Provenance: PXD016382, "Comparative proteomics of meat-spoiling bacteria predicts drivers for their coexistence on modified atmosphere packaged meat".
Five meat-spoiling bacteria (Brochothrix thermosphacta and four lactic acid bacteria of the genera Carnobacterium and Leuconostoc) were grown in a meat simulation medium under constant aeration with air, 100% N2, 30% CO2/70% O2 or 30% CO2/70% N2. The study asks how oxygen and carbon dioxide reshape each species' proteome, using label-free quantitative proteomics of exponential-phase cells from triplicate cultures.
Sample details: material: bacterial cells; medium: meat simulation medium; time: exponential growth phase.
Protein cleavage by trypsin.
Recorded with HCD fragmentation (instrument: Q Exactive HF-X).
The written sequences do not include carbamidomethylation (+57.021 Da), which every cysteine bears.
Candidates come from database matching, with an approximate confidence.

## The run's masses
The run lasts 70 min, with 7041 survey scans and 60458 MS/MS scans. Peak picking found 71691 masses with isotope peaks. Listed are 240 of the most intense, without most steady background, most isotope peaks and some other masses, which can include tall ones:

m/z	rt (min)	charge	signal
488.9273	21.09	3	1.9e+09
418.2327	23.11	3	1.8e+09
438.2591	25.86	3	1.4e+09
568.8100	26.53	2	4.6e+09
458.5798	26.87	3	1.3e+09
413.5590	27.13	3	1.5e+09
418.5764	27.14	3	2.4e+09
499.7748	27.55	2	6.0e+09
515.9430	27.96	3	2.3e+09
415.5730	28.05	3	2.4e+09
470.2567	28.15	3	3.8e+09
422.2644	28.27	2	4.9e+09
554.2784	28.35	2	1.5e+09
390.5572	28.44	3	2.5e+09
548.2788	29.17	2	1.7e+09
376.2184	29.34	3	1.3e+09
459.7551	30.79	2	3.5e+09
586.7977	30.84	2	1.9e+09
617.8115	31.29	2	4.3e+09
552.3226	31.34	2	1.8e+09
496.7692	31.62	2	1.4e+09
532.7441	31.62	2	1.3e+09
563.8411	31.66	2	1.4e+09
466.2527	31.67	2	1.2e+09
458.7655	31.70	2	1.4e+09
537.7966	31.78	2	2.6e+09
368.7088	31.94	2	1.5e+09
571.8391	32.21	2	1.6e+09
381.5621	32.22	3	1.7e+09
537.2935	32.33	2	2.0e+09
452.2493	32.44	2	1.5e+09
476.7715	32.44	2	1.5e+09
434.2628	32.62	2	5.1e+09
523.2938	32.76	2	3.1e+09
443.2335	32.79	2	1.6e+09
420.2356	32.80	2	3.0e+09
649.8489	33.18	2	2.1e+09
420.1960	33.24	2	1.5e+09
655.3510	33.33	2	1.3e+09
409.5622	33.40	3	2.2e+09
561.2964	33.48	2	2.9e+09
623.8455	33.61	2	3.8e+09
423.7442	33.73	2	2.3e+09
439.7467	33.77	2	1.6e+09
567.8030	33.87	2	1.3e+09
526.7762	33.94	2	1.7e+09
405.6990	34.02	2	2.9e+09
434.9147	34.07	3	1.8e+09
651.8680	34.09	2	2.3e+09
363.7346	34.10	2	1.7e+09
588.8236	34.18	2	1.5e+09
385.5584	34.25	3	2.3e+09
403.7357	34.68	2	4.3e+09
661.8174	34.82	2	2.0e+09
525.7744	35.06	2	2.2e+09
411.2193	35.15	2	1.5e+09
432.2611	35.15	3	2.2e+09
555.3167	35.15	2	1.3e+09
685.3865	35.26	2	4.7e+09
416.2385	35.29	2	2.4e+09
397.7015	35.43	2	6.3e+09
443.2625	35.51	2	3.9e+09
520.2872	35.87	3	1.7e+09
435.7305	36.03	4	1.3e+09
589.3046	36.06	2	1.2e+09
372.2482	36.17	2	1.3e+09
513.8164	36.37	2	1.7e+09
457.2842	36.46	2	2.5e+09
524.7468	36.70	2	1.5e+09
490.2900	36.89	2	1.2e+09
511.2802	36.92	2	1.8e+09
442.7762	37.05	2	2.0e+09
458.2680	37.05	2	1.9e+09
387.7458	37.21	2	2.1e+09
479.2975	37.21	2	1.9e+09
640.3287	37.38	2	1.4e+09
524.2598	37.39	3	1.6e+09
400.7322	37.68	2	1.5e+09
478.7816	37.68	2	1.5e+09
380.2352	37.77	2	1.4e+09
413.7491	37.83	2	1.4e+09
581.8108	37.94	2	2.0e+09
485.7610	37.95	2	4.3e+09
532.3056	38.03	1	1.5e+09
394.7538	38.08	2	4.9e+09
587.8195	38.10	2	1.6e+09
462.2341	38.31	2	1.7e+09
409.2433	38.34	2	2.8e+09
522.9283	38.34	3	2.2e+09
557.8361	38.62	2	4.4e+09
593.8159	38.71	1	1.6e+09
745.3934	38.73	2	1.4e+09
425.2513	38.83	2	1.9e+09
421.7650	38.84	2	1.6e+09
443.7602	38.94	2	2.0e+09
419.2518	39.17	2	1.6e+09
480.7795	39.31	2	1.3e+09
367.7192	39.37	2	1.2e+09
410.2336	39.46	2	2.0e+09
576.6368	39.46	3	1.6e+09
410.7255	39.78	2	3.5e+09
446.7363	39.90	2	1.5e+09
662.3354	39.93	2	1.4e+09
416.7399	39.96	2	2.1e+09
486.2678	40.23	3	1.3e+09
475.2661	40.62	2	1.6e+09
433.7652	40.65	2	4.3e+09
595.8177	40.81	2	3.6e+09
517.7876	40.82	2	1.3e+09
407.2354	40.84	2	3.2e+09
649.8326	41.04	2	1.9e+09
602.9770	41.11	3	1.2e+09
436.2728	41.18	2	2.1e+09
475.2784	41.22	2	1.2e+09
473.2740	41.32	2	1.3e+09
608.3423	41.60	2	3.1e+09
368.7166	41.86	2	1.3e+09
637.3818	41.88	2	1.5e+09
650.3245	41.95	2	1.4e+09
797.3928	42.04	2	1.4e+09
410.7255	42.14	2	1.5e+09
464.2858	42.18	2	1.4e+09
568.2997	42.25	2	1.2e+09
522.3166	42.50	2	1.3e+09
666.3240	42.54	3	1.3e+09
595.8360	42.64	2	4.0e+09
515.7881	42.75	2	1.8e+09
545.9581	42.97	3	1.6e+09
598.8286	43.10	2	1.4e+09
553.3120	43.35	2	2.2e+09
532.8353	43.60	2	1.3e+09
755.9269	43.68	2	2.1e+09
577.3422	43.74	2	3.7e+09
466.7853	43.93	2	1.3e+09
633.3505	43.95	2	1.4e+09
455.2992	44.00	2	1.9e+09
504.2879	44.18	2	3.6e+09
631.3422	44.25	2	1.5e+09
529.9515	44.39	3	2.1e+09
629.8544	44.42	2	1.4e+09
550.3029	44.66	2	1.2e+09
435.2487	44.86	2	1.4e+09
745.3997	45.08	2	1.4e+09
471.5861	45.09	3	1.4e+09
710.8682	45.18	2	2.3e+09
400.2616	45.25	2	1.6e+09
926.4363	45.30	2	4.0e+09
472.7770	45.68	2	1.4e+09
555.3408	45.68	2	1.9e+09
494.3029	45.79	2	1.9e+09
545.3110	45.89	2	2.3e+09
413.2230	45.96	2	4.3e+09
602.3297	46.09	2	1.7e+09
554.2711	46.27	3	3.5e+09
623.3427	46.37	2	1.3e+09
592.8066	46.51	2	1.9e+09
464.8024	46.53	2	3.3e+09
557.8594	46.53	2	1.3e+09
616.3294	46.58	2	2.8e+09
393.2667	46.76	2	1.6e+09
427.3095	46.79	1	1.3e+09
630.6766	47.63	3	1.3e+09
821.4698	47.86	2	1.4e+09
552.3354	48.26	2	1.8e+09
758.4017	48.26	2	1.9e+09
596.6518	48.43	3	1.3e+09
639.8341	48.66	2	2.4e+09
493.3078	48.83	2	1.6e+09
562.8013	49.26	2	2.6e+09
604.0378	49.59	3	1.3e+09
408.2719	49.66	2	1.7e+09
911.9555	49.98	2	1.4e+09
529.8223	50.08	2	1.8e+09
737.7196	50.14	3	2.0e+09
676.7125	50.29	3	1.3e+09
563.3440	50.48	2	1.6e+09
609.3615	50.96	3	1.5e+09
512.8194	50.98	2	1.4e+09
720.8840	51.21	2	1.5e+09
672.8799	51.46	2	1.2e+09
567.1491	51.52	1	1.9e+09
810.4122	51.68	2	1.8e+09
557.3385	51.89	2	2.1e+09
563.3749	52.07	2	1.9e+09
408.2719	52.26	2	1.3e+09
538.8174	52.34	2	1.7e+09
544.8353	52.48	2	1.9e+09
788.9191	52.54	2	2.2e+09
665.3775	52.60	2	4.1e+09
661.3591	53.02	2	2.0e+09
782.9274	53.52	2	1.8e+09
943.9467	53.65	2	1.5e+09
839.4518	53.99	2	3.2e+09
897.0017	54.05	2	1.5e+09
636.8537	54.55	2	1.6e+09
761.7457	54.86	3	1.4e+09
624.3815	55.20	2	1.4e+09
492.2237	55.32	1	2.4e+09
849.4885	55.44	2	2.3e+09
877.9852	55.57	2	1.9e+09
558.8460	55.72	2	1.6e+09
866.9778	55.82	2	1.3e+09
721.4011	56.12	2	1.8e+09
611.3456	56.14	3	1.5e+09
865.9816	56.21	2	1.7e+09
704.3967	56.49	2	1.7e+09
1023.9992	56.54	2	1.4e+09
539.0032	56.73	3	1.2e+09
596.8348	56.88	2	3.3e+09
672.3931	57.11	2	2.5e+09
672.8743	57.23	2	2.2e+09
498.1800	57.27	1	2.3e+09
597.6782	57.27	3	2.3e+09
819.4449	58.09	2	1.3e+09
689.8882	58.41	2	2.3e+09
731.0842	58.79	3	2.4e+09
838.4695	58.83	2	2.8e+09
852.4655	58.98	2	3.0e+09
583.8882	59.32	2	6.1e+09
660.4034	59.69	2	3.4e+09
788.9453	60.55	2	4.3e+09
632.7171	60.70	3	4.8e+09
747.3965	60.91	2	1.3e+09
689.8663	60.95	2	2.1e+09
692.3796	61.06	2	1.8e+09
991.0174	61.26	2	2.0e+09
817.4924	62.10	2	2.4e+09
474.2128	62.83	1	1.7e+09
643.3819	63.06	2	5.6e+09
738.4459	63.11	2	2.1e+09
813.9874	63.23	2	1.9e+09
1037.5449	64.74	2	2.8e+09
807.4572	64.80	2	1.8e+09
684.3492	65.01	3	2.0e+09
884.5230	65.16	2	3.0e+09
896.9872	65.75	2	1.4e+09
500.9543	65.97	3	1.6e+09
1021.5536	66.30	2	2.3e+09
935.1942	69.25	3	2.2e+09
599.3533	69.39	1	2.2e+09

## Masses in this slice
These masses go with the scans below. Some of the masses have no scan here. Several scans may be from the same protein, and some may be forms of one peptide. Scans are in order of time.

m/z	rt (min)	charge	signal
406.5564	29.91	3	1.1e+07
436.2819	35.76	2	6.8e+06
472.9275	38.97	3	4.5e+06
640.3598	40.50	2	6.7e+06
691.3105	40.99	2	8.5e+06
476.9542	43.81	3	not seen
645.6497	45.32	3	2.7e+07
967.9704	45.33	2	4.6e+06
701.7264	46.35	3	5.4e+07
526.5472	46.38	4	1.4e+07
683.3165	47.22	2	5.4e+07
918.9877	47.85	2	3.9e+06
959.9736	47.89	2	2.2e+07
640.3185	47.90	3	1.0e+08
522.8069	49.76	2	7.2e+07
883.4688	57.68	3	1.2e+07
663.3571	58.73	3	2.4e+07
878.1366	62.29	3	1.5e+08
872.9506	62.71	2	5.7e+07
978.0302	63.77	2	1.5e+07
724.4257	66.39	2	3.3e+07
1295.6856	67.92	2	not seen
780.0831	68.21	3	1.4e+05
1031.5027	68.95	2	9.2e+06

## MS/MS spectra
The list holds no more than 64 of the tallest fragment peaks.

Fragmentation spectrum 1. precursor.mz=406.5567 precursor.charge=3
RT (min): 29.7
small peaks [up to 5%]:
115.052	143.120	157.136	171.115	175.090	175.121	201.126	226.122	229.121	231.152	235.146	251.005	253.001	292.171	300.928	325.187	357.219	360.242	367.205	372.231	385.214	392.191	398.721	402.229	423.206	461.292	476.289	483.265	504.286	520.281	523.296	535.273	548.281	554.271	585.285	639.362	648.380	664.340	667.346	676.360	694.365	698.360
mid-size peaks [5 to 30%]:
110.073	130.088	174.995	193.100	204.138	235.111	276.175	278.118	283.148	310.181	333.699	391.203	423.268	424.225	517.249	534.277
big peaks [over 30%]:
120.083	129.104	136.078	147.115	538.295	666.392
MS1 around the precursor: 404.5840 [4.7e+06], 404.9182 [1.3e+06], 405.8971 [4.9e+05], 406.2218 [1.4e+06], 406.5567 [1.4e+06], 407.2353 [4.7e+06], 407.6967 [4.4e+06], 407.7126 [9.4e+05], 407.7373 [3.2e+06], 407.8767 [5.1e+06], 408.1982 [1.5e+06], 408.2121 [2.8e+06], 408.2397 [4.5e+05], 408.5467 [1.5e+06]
Rank 1: no reliable match

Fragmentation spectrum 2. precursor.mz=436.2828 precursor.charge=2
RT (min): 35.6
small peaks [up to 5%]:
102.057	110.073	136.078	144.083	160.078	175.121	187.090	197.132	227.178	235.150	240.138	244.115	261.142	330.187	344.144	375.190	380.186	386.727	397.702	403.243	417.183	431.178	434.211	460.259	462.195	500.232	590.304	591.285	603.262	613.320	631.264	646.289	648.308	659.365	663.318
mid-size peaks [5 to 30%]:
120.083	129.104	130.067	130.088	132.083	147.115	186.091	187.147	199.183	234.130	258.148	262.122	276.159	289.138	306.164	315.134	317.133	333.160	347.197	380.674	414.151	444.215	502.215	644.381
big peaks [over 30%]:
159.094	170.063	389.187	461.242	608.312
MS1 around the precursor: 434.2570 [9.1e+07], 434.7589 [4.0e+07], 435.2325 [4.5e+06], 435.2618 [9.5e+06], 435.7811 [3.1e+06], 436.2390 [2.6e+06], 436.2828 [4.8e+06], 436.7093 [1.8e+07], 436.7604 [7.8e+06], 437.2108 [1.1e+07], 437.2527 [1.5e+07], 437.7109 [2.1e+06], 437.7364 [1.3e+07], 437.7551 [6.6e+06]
Rank 1: unidentified

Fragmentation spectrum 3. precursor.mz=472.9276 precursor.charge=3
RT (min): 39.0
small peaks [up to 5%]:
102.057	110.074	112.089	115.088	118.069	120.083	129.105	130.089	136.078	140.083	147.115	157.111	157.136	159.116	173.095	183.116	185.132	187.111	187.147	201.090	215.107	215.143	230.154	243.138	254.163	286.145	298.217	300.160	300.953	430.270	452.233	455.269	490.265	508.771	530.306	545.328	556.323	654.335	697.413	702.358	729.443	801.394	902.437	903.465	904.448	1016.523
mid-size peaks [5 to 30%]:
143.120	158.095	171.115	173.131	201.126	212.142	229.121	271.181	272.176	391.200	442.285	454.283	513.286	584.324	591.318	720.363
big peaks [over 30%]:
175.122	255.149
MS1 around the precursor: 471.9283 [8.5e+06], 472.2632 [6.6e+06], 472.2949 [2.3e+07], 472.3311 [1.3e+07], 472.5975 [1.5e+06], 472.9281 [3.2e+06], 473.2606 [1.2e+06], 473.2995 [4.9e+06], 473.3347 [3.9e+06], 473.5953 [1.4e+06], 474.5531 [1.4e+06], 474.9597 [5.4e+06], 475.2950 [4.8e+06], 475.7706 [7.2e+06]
Rank 1: RLENALETVSER
Certainty: confident
From: Sporulation initiation inhibitor protein Soj (CNY62_05855, A0A1D2KG98)
Assigned peaks: imm E (102.057) | imm R-NH3 (112.089) | y1-H2O+ (157.111) | y1-NH3+ (158.095) | y1+ (175.122) | y3+ (391.200) | y4+ (490.265) | b4+ (513.286) | b5+ (584.324) | y5+ (591.318) | b6+ (697.413) | y6-H2O+ (702.358) | y6+ (720.363)

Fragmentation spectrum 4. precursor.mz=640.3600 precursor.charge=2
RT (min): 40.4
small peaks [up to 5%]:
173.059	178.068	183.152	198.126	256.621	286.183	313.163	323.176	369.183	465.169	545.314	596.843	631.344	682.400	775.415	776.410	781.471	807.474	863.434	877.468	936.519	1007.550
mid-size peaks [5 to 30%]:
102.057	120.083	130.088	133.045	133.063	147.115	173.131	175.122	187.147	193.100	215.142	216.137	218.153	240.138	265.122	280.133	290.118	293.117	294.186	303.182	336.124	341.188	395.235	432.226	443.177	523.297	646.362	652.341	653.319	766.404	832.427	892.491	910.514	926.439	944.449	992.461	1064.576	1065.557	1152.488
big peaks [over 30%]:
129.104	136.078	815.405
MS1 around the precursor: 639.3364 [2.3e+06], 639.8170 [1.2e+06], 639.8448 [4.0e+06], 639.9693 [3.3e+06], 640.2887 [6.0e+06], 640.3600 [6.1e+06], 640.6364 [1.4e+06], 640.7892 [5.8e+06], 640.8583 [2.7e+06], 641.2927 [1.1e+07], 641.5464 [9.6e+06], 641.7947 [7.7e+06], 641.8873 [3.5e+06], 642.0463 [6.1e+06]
Rank 1: SKGAEAYIELAK
Certainty: confident
From: Sporulation initiation inhibitor protein Soj (CNY62_05855, A0A1D2KG98)
Assigned peaks: imm E (102.057) | y1-H2O+ (129.104) | y1-NH3+ (130.088) | imm Y (136.078) | y1+ (147.115) | b2-H2O+ (198.126) | b2+ (216.137) | y2+ (218.153) | y7-H2O++ (395.235) | y11++ (596.843) | y7+ (807.474) | y8+ (936.519) | y9+ (1007.550) | y10+ (1064.576)
Likely co-fragmented peptide: HGM(+15.99)TPIICCGETLEQR [z=3] - y1+ (175.122) | y2+ (303.182) | y3+ (432.226) | b4+ (443.177) | y4+ (545.314) | y5+ (646.362) | b6+ (653.319) | b7+ (766.404) | y7+ (832.427) | b8+ (926.439) | y8+ (992.461) | y9+ (1152.488)

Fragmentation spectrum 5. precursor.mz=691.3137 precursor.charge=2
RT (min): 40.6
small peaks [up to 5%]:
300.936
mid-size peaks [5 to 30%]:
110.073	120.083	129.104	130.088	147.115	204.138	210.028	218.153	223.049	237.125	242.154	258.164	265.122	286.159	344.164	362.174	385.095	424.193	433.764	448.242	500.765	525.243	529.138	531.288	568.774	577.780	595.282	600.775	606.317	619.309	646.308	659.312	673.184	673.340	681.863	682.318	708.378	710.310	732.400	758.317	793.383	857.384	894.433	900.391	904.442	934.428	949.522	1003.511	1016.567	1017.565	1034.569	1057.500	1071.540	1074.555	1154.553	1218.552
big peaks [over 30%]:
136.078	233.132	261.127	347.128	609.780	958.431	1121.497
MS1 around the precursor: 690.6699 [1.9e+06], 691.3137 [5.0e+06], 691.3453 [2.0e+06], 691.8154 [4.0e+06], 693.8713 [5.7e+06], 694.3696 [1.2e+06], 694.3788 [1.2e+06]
Rank 1: YPYTFDM(+15.99)TEAK
Certainty: confident
From: Putative promiscuous peptidase/deacylase (BTBSAS_100030, A0A2X0S351)
Assigned peaks: imm F (120.083) | y1-H2O+ (129.104) | y1-NH3+ (130.088) | imm Y (136.078) | y1+ (147.115) | y2+ (218.153) | a2+ (233.132) | int YT-CO (237.125) | b2+ (261.127) | int YT (265.122) | int PYT-H2O (344.164) | int PYT (362.174) | b3+ (424.193) | y4+ (448.242) | b4+ (525.243) | y5-CH4SO+ (531.288) | y10-CH4SO++ (577.780) | y5+ (595.282) | y10-H2O++ (600.775) | y10++ (609.780) | precursor-CH4SO++ (659.312) | y6+ (710.310) | y7-CH4SO+ (793.383) | y7+ (857.384) | y8-CH4SO+ (894.433) | y8+ (958.431) | y9-CH4SO+ (1057.500) | y9+ (1121.497) | y10-CH4SO+ (1154.553) | y10+ (1218.552)

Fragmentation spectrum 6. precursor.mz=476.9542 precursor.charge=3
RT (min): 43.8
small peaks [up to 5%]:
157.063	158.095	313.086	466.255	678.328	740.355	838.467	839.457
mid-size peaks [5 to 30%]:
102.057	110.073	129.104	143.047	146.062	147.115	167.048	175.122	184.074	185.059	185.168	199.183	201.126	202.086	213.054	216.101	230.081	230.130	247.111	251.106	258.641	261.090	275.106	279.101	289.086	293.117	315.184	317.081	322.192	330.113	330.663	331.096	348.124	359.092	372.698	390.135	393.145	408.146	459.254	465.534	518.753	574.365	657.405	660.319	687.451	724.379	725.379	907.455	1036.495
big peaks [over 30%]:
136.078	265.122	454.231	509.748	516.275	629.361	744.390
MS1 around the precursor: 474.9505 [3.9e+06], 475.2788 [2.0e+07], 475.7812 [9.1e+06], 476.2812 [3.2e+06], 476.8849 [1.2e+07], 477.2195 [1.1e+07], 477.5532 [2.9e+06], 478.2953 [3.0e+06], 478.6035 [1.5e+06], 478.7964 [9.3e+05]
Rank 1: TNLGQQVIAEVKK at M+1
Certainty: unlikely
From: Sporulation initiation inhibitor protein Soj (CNY62_05855, A0A1D2KG98), if the peptide is right
Assigned peaks: y1+ (147.115) | b2+ (216.101) | y5+ (574.365) | y6+ (687.451)

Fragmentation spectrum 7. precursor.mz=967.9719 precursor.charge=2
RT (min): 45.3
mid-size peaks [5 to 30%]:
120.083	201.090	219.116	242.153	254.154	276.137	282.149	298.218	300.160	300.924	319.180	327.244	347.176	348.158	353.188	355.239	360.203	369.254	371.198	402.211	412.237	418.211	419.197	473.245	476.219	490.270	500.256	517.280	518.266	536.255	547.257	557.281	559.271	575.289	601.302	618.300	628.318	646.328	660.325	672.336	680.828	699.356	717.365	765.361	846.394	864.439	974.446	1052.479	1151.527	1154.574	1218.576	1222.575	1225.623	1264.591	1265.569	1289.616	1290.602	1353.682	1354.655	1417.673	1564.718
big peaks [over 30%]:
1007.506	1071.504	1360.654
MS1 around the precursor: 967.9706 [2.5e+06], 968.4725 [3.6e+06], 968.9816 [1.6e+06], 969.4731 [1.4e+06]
Rank 1: EAVAFGAAFPGAADTM(+15.99)HQK
Certainty: confident
From: Putative promiscuous peptidase/deacylase (BTBSAS_100030, A0A2X0S351)
Assigned peaks: imm F (120.083) | b2+ (201.090) | int AF (219.116) | int AVA (242.153) | int AFG (276.137) | b3-H2O+ (282.149) | b3+ (300.160) | int AFGA (347.176) | b4-H2O+ (353.188) | b4+ (371.198) | y3+ (412.237) | a5+ (490.270) | b5-H2O+ (500.256) | b5+ (518.266) | y10++ (536.255) | b6-H2O+ (557.281) | y4+ (559.271) | b6+ (575.289) | b7-H2O+ (628.318) | b7+ (646.328) | y5+ (660.325) | y13++ (680.828) | b8-H2O+ (699.356) | b8+ (717.365) | y7+ (846.394) | b9+ (864.439) | y9+ (974.446) | y10-CH4SO+ (1007.506) | y10+ (1071.504) | y11-CH4SO+ (1154.574) | y11+ (1218.576) | y12+ (1289.616) | y14-CH4SO+ (1353.682) | y13+ (1360.654) | y14+ (1417.673)

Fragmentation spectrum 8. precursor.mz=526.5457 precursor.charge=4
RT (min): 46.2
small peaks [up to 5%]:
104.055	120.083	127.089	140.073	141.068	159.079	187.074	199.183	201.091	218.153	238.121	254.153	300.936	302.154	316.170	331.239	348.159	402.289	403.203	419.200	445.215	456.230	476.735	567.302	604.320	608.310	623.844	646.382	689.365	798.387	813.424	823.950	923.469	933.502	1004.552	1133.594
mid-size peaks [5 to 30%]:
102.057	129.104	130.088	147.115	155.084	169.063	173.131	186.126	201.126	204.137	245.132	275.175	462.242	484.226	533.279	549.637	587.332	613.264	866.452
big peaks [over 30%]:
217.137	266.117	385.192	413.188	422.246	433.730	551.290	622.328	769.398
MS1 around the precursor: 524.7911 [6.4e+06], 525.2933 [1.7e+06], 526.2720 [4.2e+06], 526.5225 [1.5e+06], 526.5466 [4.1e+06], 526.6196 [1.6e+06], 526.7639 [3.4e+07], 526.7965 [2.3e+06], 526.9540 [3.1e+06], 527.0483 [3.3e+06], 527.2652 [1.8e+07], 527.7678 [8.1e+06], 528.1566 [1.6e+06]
Rank 1: ETIIGYRPKEELDEVIAK
Certainty: probable
From: Thioredoxin (trxA, A0A1D2K295)
Assigned peaks: a1+ (102.057) | y1-H2O+ (129.104) | y1-NH3+ (130.088) | y1+ (147.115) | y2-NH3+ (201.126) | y2+ (218.153) | y3+ (331.239) | y14+++ (549.637) | y10++ (587.332) | y14++ (823.950)
Likely co-fragmented peptide: EGPFAEFAGK [z=2] - b2+ (187.074) | y2+ (204.137) | y3+ (275.175) | y4+ (422.246) | y5+ (551.290) | y6+ (622.328) | y7+ (769.398) | y8+ (866.452) | y9+ (923.469)

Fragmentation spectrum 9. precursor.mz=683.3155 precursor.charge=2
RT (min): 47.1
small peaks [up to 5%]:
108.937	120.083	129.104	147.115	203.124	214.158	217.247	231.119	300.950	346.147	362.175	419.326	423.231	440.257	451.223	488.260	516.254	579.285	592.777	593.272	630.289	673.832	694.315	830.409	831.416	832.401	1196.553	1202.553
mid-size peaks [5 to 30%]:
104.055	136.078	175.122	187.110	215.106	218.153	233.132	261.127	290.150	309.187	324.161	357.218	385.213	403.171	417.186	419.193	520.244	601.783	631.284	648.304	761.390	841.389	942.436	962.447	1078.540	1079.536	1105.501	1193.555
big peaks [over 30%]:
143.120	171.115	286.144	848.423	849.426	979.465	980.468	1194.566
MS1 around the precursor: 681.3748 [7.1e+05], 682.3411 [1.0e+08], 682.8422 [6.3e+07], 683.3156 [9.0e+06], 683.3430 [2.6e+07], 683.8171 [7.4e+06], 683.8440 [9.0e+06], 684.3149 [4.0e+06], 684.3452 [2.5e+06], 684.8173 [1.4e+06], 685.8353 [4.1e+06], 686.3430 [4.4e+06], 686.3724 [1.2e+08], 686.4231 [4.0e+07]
Against scan 5, the neutral mass is about 16.00 Da lighter. Recurring here: that scan's b2+, y1+ and y2+. Shifted by that mass: that scan's y5+ to 579.285, y6+ to 694.315, y7+ to 841.389, y8+ to 942.436, y9+ to 1105.501.
Rank 1: YPYTFDMTEAK
Certainty: confident
From: Putative promiscuous peptidase/deacylase (BTBSAS_100030, A0A2X0S351)
Assigned peaks: imm M (104.055) | imm F (120.083) | y1-H2O+ (129.104) | imm Y (136.078) | y1+ (147.115) | y2+ (218.153) | a2+ (233.132) | b2+ (261.127) | y5++ (290.150) | y5+ (579.285) | y10-H2O++ (592.777) | y10-NH3++ (593.272) | y10++ (601.783) | y6+ (694.315) | y7+ (841.389) | y8+ (942.436) | y9+ (1105.501) | y10+ (1202.553)
Likely co-fragmented peptide: GIDVMSLQTEDR [z=2] - b2+ (171.115) | y1+ (175.122) | b3+ (286.144) | b4+ (385.213) | y3+ (419.193) | b5+ (516.254) | y4+ (520.244) | y5+ (648.304) | y6+ (761.390) | y7+ (848.423) | y8+ (979.465) | y9+ (1078.540) | y10+ (1193.555)

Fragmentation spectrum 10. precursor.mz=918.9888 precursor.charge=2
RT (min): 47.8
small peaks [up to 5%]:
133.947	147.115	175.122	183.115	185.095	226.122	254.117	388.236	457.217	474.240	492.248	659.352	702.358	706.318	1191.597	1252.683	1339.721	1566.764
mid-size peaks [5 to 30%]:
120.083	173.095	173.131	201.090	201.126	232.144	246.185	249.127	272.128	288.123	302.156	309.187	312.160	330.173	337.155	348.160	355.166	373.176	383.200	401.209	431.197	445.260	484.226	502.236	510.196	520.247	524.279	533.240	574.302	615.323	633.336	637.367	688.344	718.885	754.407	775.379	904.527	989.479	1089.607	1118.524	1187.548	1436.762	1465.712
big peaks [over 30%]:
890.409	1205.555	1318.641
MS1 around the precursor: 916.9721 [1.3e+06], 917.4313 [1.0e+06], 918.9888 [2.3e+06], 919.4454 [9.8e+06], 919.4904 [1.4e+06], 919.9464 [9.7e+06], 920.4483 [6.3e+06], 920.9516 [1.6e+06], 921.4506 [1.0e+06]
Rank 1: LSEAPSYGQPAVIYDVK
Certainty: confident
From: Sporulation initiation inhibitor protein Soj (CNY62_05855, A0A1D2KG98)
Assigned peaks: y1+ (147.115) | a2+ (173.131) | b2-H2O+ (183.115) | b2+ (201.126) | y2+ (246.185) | int SEA (288.123) | b3-H2O+ (312.160) | b3+ (330.173) | int PSY (348.160) | b4-H2O+ (383.200) | b4+ (401.209) | y4+ (524.279) | int PSYGQ (533.240) | y5+ (637.367) | int PAVIYD (659.352) | y13++ (718.885) | y14++ (754.407) | y8+ (904.527) | y10+ (1089.607) | y11+ (1252.683) | y12+ (1339.721) | y13+ (1436.762)
Likely co-fragmented peptide: EAATFISEVDSNEGGVGR [z=2] - y1+ (175.122) | b2+ (201.090) | y2+ (232.144) | b3+ (272.128) | b4+ (373.176) | y4+ (388.236) | y5+ (445.260) | b5+ (520.247) | y6+ (574.302) | b6+ (633.336) | y7+ (688.344) | y8+ (775.379) | y9+ (890.409) | y10+ (989.479) | y11+ (1118.524) | y12+ (1205.555) | y13+ (1318.641) | y14+ (1465.712) | y15+ (1566.764)

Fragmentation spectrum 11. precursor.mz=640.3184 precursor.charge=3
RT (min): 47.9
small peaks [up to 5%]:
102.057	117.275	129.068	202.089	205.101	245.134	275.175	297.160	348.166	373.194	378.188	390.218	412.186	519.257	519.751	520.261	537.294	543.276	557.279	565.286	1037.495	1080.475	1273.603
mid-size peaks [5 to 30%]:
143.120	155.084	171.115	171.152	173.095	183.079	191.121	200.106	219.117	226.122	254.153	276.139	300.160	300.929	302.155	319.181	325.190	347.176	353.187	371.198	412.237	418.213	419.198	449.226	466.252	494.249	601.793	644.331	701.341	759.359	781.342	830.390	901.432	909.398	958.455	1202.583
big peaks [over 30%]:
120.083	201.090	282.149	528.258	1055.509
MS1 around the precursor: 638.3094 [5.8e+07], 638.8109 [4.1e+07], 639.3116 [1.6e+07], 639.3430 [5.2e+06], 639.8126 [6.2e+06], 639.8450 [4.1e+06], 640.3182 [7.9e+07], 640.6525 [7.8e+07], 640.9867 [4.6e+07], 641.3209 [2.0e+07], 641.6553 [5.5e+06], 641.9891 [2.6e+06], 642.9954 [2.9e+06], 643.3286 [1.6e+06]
Relative to scan 7, this peptide measures about 16.00 Da lighter. Shared peaks include scan 7's b2+, b3+, b4+ and y3+. Moved by the same mass: that scan's y4+ to 543.276, y5+ to 644.331, y7+ to 830.390, y9+ to 958.455, y10+ to 1055.509.
Rank 1: EAVAFGAAFPGAADTMHQK
Certainty: confident
From: Putative promiscuous peptidase/deacylase (BTBSAS_100030, A0A2X0S351)
Assigned peaks: a1+ (102.057) | imm F (120.083) | int GA (129.068) | int AV-CO (143.120) | int PG (155.084) | int AV (171.115) | a2+ (173.095) | b2-H2O+ (183.079) | int AF-CO (191.121) | int GAA (200.106) | b2+ (201.090) | int FG (205.101) | int AF (219.117) | int PGA (226.122) | int FP (245.134) | y2+ (275.175) | int AFG (276.139) | b3-H2O+ (282.149) | int PGAA (297.160) | b3+ (300.160) | int FPG (302.155) | int AFGA (347.176) | b4-H2O+ (353.187) | b4+ (371.198) | int AFPG (373.194) | int PGAAD (412.186) | y3+ (412.237) | y10-H2O++ (519.257) | y10++ (528.258) | y4+ (543.276) | b6-H2O+ (557.279) | y11++ (601.793) | y5+ (644.331) | y14++ (701.341) | y6+ (759.359) | y7+ (830.390) | y8+ (901.432) | y9+ (958.455) | y10-H2O+ (1037.495) | y10+ (1055.509) | y11+ (1202.583)

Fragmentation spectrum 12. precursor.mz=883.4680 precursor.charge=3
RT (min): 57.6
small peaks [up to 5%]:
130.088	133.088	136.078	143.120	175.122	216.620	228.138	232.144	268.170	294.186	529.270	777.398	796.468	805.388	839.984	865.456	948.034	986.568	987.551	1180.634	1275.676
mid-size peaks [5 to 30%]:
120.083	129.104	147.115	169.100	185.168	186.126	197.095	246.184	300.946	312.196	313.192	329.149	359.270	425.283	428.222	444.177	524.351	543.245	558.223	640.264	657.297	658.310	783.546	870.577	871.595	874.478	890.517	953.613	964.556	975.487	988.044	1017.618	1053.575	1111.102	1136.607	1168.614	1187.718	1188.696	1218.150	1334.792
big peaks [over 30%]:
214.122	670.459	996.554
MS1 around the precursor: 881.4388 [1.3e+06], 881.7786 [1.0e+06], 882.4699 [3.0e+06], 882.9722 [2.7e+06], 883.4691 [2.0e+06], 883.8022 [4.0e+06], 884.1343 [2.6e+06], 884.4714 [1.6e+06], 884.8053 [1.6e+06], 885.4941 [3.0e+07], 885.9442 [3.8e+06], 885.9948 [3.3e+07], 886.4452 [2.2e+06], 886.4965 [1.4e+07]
Rank 1: VNVDDNPDTSKEFGIM(+15.99)SIPTLLVK
Certainty: confident
From: Thioredoxin (trxA, A0A1D2K295)
Assigned peaks: imm F (120.083) | y1-H2O+ (129.104) | y1-NH3+ (130.088) | y1+ (147.115) | a2+ (186.126) | b2-NH3+ (197.095) | b2+ (214.122) | y2+ (246.184) | int IPT-H2O (294.186) | int IPT (312.196) | b3+ (313.192) | int NVD (329.149) | y3+ (359.270) | int IPTL (425.283) | b4+ (428.222) | int NVDD (444.177) | int PTLLV (524.351) | int PDTSK (529.270) | b5+ (543.245) | b6-NH3+ (640.264) | b6+ (657.297) | int PDTSKE (658.310) | y6+ (670.459) | y7+ (783.546) | y14++ (796.468) | y15++ (839.984) | y8+ (870.577) | y16++ (890.517) | y17++ (948.034) | y9-CH4SO+ (953.613) | y18-CH4SO++ (964.556) | y18-H2O++ (987.551) | y18-NH3++ (988.044) | y18++ (996.554) | y9+ (1017.618) | y19++ (1053.575) | y20++ (1111.102) | y21-CH4SO++ (1136.607) | y21++ (1168.614) | y11+ (1187.718) | y22++ (1218.150) | y12+ (1334.792)

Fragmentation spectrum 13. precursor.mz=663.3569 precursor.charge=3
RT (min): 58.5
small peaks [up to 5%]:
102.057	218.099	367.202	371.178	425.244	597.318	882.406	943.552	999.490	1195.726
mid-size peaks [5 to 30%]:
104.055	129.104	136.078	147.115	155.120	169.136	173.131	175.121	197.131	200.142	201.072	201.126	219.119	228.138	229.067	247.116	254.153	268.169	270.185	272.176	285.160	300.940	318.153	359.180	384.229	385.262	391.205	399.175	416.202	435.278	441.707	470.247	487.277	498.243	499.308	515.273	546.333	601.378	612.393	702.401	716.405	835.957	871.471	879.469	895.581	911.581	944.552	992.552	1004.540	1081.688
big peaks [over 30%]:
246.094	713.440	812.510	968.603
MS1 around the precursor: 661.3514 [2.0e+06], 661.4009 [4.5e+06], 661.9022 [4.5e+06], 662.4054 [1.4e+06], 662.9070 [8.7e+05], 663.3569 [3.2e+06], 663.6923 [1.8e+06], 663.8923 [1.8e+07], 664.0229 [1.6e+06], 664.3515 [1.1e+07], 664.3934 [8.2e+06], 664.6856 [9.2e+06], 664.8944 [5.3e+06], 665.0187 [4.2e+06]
Rank 1: M(+15.99)VAPVLDEISEELGDKVK
Certainty: probable
From: Thioredoxin (trxA, A0A1D2K295)
Assigned peaks: imm E (102.057) | imm M (104.055) | y1-H2O+ (129.104) | y1+ (147.115) | a2+ (219.119) | b2+ (247.116) | b3-CH4SO+ (254.153) | b3+ (318.153) | y5+ (546.333) | y15++ (835.957) | y16++ (871.471) | y9+ (1004.540)
Likely co-fragmented peptide: MNLGVVTLNLPR [z=2] - y1+ (175.121) | b2+ (246.094) | y2+ (272.176) | b3+ (359.180) | y3+ (385.262) | b4+ (416.202) | y4+ (499.308) | b5+ (515.273) | y5+ (612.393) | y6+ (713.440) | y7+ (812.510) | y8+ (911.581) | y9+ (968.603) | y10+ (1081.688) | y11+ (1195.726)

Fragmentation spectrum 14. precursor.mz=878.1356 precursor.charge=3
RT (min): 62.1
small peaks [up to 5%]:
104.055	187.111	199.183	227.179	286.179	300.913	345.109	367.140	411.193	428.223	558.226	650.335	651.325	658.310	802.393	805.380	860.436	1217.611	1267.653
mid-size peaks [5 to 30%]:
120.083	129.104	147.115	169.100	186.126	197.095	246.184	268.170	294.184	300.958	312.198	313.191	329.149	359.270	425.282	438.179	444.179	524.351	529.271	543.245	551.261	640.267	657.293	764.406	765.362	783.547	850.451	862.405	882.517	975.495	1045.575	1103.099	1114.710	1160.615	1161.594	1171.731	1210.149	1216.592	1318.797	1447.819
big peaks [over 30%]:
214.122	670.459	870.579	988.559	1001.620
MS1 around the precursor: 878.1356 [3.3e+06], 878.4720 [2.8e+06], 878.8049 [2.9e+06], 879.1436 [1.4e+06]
Against scan 12, the neutral mass is about 16.00 Da lighter. Recurring here: that scan's b5+, b6+, y1+, y2+, y3+, y6+, y7+ and y8+. Moved by the same mass, divided by the ion's charge: that scan's y9+ to 1001.620, y11+ to 1171.731, y12+ to 1318.797, y16++ to 882.517, y18++ to 988.559.
Rank 1: VNVDDNPDTSKEFGIMSIPTLLVK
Certainty: confident
From: Thioredoxin (trxA, A0A1D2K295)
Assigned peaks: imm M (104.055) | imm F (120.083) | y1-H2O+ (129.104) | y1+ (147.115) | a2+ (186.126) | b2-NH3+ (197.095) | int LL-CO (199.183) | b2+ (214.122) | int LL (227.179) | y2+ (246.184) | int IPT-H2O (294.184) | int IPT (312.198) | b3+ (313.191) | int NVD (329.149) | int DDN (345.109) | y3+ (359.270) | b4-NH3+ (411.193) | int IPTL (425.282) | b4+ (428.223) | int NVDD (444.179) | int PTLLV (524.351) | int PDTSK (529.271) | b5+ (543.245) | b6-NH3+ (640.267) | b6+ (657.293) | int PDTSKE (658.310) | y6+ (670.459) | y7+ (783.547) | y8+ (870.579) | y16++ (882.517) | y18++ (988.559) | y9+ (1001.620) | y19++ (1045.575) | y20++ (1103.099) | y10+ (1114.710) | y21++ (1160.615) | y11+ (1171.731) | y22++ (1210.149) | y12+ (1318.797)

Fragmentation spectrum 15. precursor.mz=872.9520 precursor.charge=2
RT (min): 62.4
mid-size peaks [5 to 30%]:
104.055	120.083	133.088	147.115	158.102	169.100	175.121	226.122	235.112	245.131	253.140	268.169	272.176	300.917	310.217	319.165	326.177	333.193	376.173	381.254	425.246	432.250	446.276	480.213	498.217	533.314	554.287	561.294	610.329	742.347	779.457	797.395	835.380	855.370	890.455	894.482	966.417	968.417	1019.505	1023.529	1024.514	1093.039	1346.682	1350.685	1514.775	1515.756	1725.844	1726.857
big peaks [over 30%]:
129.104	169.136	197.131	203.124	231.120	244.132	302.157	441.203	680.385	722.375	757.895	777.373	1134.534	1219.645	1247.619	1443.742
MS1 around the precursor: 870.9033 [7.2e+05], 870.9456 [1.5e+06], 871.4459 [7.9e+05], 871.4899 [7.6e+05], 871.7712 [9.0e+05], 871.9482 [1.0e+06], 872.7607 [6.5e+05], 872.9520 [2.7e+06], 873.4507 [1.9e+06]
Rank 1: MVAPVLDEISEELGDK
Certainty: confident
From: Thioredoxin (trxA, A0A1D2K295)
Assigned peaks: imm M (104.055) | y1-H2O+ (129.104) | y1+ (147.115) | int AP (169.100) | int PV-CO (169.136) | int PV (197.131) | a2+ (203.124) | b2+ (231.120) | y2-H2O+ (244.132) | int VAP (268.169) | b3+ (302.157) | int PVL (310.217) | y3+ (319.165) | int APVL (381.254) | int PVLD (425.246) | y4+ (432.250) | int PVLDE (554.287) | y5+ (561.294) | y13++ (722.375) | y14++ (757.895) | y7+ (777.373) | y8+ (890.455) | y9+ (1019.505) | y10+ (1134.534) | y11+ (1247.619) | y12+ (1346.682) | y13+ (1443.742) | y14+ (1514.775)

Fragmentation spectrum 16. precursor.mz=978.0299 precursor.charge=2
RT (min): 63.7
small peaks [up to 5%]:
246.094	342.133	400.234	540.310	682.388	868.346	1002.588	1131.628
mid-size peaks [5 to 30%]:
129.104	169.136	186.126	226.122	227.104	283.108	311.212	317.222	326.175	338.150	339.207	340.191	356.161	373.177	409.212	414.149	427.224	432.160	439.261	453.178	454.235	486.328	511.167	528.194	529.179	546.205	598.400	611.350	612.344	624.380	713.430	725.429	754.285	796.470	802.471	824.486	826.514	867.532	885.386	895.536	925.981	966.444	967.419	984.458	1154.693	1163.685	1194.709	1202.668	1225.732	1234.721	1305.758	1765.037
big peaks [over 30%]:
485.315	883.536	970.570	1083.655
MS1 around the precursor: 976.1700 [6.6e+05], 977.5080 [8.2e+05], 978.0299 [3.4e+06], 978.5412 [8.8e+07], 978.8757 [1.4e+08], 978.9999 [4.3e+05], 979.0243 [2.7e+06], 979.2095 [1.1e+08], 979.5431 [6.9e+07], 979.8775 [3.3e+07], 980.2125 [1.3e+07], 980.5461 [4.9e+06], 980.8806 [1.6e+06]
Rank 1: LGQPEDIAETVAFLAGPAR
Certainty: probable
From: 3-ketoacyl-ACP reductase (BTBSAS_20121, A0A1D2LYM8)
Assigned peaks: y4+ (400.234) | y8+ (802.471) | y10+ (1002.588) | y11+ (1131.628) | y12+ (1202.668)

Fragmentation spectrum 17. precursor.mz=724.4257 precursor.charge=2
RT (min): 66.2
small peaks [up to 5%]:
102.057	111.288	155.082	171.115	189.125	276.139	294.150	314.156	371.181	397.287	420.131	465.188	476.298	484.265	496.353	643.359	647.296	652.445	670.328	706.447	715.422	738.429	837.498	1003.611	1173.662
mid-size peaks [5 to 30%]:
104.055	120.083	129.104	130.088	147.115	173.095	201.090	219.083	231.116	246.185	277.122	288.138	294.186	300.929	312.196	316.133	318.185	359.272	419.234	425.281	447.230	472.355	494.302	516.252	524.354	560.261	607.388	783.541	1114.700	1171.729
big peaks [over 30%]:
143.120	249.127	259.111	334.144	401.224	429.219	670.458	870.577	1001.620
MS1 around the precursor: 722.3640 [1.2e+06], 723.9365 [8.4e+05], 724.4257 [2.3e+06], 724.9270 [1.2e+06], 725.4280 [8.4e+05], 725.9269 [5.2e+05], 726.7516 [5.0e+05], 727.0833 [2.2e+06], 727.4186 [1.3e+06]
Against scan 14, this peptide measures about 1184.55 Da lighter. Shared peaks include that scan's y2+, y3+, y6+, y7+, y8+, y9+, y10+ and y11+.
Rank 1: EFGIMSIPTLLVK
Certainty: confident
From: Thioredoxin (trxA, A0A1D2K295)
Assigned peaks: a1+ (102.057) | imm M (104.055) | imm F (120.083) | y1-H2O+ (129.104) | y1-NH3+ (130.088) | int GI-CO (143.120) | y1+ (147.115) | int GI (171.115) | int MS (219.083) | y2+ (246.185) | a2+ (249.127) | b2-H2O+ (259.111) | b2+ (277.122) | int IPT-H2O (294.186) | int IPT (312.196) | b3-H2O+ (316.133) | int FGI (318.185) | b3+ (334.144) | y3+ (359.272) | a4+ (419.234) | int IPTL (425.281) | b4-H2O+ (429.219) | b4+ (447.230) | y4+ (472.355) | int PTLLV (524.354) | b5-H2O+ (560.261) | b6-H2O+ (647.296) | y6-H2O+ (652.445) | y6+ (670.458) | precursor-H2O++ (715.422) | y7+ (783.541) | y8+ (870.577) | y9+ (1001.620) | y10+ (1114.700) | y11+ (1171.729)

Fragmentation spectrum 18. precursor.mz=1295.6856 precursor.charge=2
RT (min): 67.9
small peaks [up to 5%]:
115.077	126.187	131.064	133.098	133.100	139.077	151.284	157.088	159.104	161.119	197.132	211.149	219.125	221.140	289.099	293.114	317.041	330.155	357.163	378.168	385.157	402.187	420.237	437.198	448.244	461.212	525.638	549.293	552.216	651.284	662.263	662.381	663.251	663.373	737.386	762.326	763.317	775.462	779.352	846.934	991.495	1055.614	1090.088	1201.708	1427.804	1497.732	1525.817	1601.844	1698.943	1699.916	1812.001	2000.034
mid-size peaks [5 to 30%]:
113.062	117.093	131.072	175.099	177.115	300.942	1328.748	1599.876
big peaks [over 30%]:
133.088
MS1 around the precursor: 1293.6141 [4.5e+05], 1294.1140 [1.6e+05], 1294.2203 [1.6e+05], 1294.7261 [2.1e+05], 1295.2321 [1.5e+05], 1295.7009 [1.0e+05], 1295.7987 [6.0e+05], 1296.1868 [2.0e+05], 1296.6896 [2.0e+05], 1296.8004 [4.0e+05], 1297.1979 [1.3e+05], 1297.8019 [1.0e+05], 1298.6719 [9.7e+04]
Rank 1: QCIYDVLVGDVPLEDVIITSDVK
Certainty: confident
From: Sporulation initiation inhibitor protein Soj (CNY62_05855, A0A1D2KG98)
Assigned peaks: b2+ (289.099) | int YDV (378.168) | b3-NH3+ (385.157) | b3+ (402.187) | y4+ (448.244) | y5+ (549.293) | int CIYD (552.216) | b5-H2O+ (662.263) | y6+ (662.381) | b5-NH3+ (663.251) | b6-NH3+ (762.326) | y7+ (775.462) | b6+ (779.352) | b8+ (991.495) | y12+ (1328.748) | y13+ (1427.804) | y14-NH3+ (1525.817) | y15+ (1599.876) | y16+ (1698.943) | y17+ (1812.001)

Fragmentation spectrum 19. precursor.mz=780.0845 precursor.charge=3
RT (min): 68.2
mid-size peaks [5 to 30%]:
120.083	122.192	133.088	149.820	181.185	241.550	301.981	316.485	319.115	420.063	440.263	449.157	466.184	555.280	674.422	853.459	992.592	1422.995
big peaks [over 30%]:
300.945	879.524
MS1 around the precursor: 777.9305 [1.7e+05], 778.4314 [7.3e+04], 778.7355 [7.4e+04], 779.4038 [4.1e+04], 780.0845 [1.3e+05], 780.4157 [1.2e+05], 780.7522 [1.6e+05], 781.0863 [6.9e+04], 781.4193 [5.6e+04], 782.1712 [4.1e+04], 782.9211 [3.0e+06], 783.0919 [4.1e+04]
Rank 1: not identified

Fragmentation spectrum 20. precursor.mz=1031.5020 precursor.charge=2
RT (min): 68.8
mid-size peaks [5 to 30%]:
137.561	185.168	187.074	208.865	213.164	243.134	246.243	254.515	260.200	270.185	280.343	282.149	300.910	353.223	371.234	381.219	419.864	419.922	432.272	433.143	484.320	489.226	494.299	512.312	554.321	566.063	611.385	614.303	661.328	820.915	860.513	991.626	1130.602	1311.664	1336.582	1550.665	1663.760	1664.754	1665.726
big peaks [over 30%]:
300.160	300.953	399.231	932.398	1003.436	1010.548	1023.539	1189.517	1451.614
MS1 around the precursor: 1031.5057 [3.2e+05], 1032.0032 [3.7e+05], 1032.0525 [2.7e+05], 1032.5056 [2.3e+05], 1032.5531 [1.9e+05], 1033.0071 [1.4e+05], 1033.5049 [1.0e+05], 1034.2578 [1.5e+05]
Rank 1: EGLVLVDFWAPWCGPCR
Certainty: confident
From: Thioredoxin (trxA, A0A1D2K295)
Assigned peaks: int LV-CO (185.168) | b2+ (187.074) | int LV (213.164) | int GLV (270.185) | b3-H2O+ (282.149) | b3+ (300.160) | a4+ (371.234) | b4-H2O+ (381.219) | b4+ (399.231) | a5+ (484.320) | y4+ (489.226) | b5-H2O+ (494.299) | b5+ (512.312) | b6+ (611.385) | y7+ (932.398) | y8+ (1003.436) | b10+ (1130.602) | y9+ (1189.517) | y10+ (1336.582) | y11+ (1451.614) | y12+ (1550.665) | y13+ (1663.760) | y13+ isotope (1664.754)

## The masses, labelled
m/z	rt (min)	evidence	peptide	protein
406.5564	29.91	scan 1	unknown	-
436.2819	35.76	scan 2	unknown	-
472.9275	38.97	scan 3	RLENALETVSER	Sporulation initiation inhibitor protein Soj (A0A1D2KG98)
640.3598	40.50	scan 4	SKGAEAYIELAK	Sporulation initiation inhibitor protein Soj (A0A1D2KG98)
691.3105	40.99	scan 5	YPYTFDM(+15.99)TEAK	Putative promiscuous peptidase/deacylase (A0A2X0S351)
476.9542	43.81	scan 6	TNLGQQVIAEVKK at M+1 (only a guess)	Sporulation initiation inhibitor protein Soj (A0A1D2KG98), if the peptide is right
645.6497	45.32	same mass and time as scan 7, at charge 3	EAVAFGAAFPGAADTM(+15.99)HQK	Putative promiscuous peptidase/deacylase (A0A2X0S351)
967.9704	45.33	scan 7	EAVAFGAAFPGAADTM(+15.99)HQK	Putative promiscuous peptidase/deacylase (A0A2X0S351)
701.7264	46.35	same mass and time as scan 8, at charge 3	ETIIGYRPKEELDEVIAK	trxA
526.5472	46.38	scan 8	ETIIGYRPKEELDEVIAK	trxA
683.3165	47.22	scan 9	YPYTFDMTEAK	Putative promiscuous peptidase/deacylase (A0A2X0S351)
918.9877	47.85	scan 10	LSEAPSYGQPAVIYDVK	Sporulation initiation inhibitor protein Soj (A0A1D2KG98)
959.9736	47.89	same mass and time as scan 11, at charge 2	EAVAFGAAFPGAADTMHQK	Putative promiscuous peptidase/deacylase (A0A2X0S351)
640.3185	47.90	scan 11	EAVAFGAAFPGAADTMHQK	Putative promiscuous peptidase/deacylase (A0A2X0S351)
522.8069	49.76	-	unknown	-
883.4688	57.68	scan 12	VNVDDNPDTSKEFGIM(+15.99)SIPTLLVK	trxA
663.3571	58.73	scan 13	M(+15.99)VAPVLDEISEELGDKVK	trxA
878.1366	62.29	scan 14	VNVDDNPDTSKEFGIMSIPTLLVK	trxA
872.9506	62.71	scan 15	MVAPVLDEISEELGDK	trxA
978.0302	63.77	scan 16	LGQPEDIAETVAFLAGPAR	3-ketoacyl-ACP reductase (A0A1D2LYM8)
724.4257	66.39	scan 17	EFGIMSIPTLLVK	trxA
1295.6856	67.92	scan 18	QCIYDVLVGDVPLEDVIITSDVK	Sporulation initiation inhibitor protein Soj (A0A1D2KG98)
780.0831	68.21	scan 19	unknown	-
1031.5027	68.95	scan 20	EGLVLVDFWAPWCGPCR	trxA

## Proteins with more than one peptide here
- Scans 3, 4, 10 and 18: 4 peptides of Sporulation initiation inhibitor protein Soj (CNY62_05855, A0A1D2KG98). These scans cover residues 58-80, 107-118 and 219-247 of its 253 residues. Scan 6 may belong here too.
- Scans 5, 7, 9 and 11: 2 peptides of Putative promiscuous peptidase/deacylase (BTBSAS_100030, A0A2X0S351). These scans cover residues 352-362 and 425-443 of its 468 residues.
- Scans 8, 12, 13, 14, 15, 17 and 20: 6 peptides of Thioredoxin (trxA, A0A1D2K295). These scans cover residues 18-52, 56-79 and 86-103 of its 105 residues.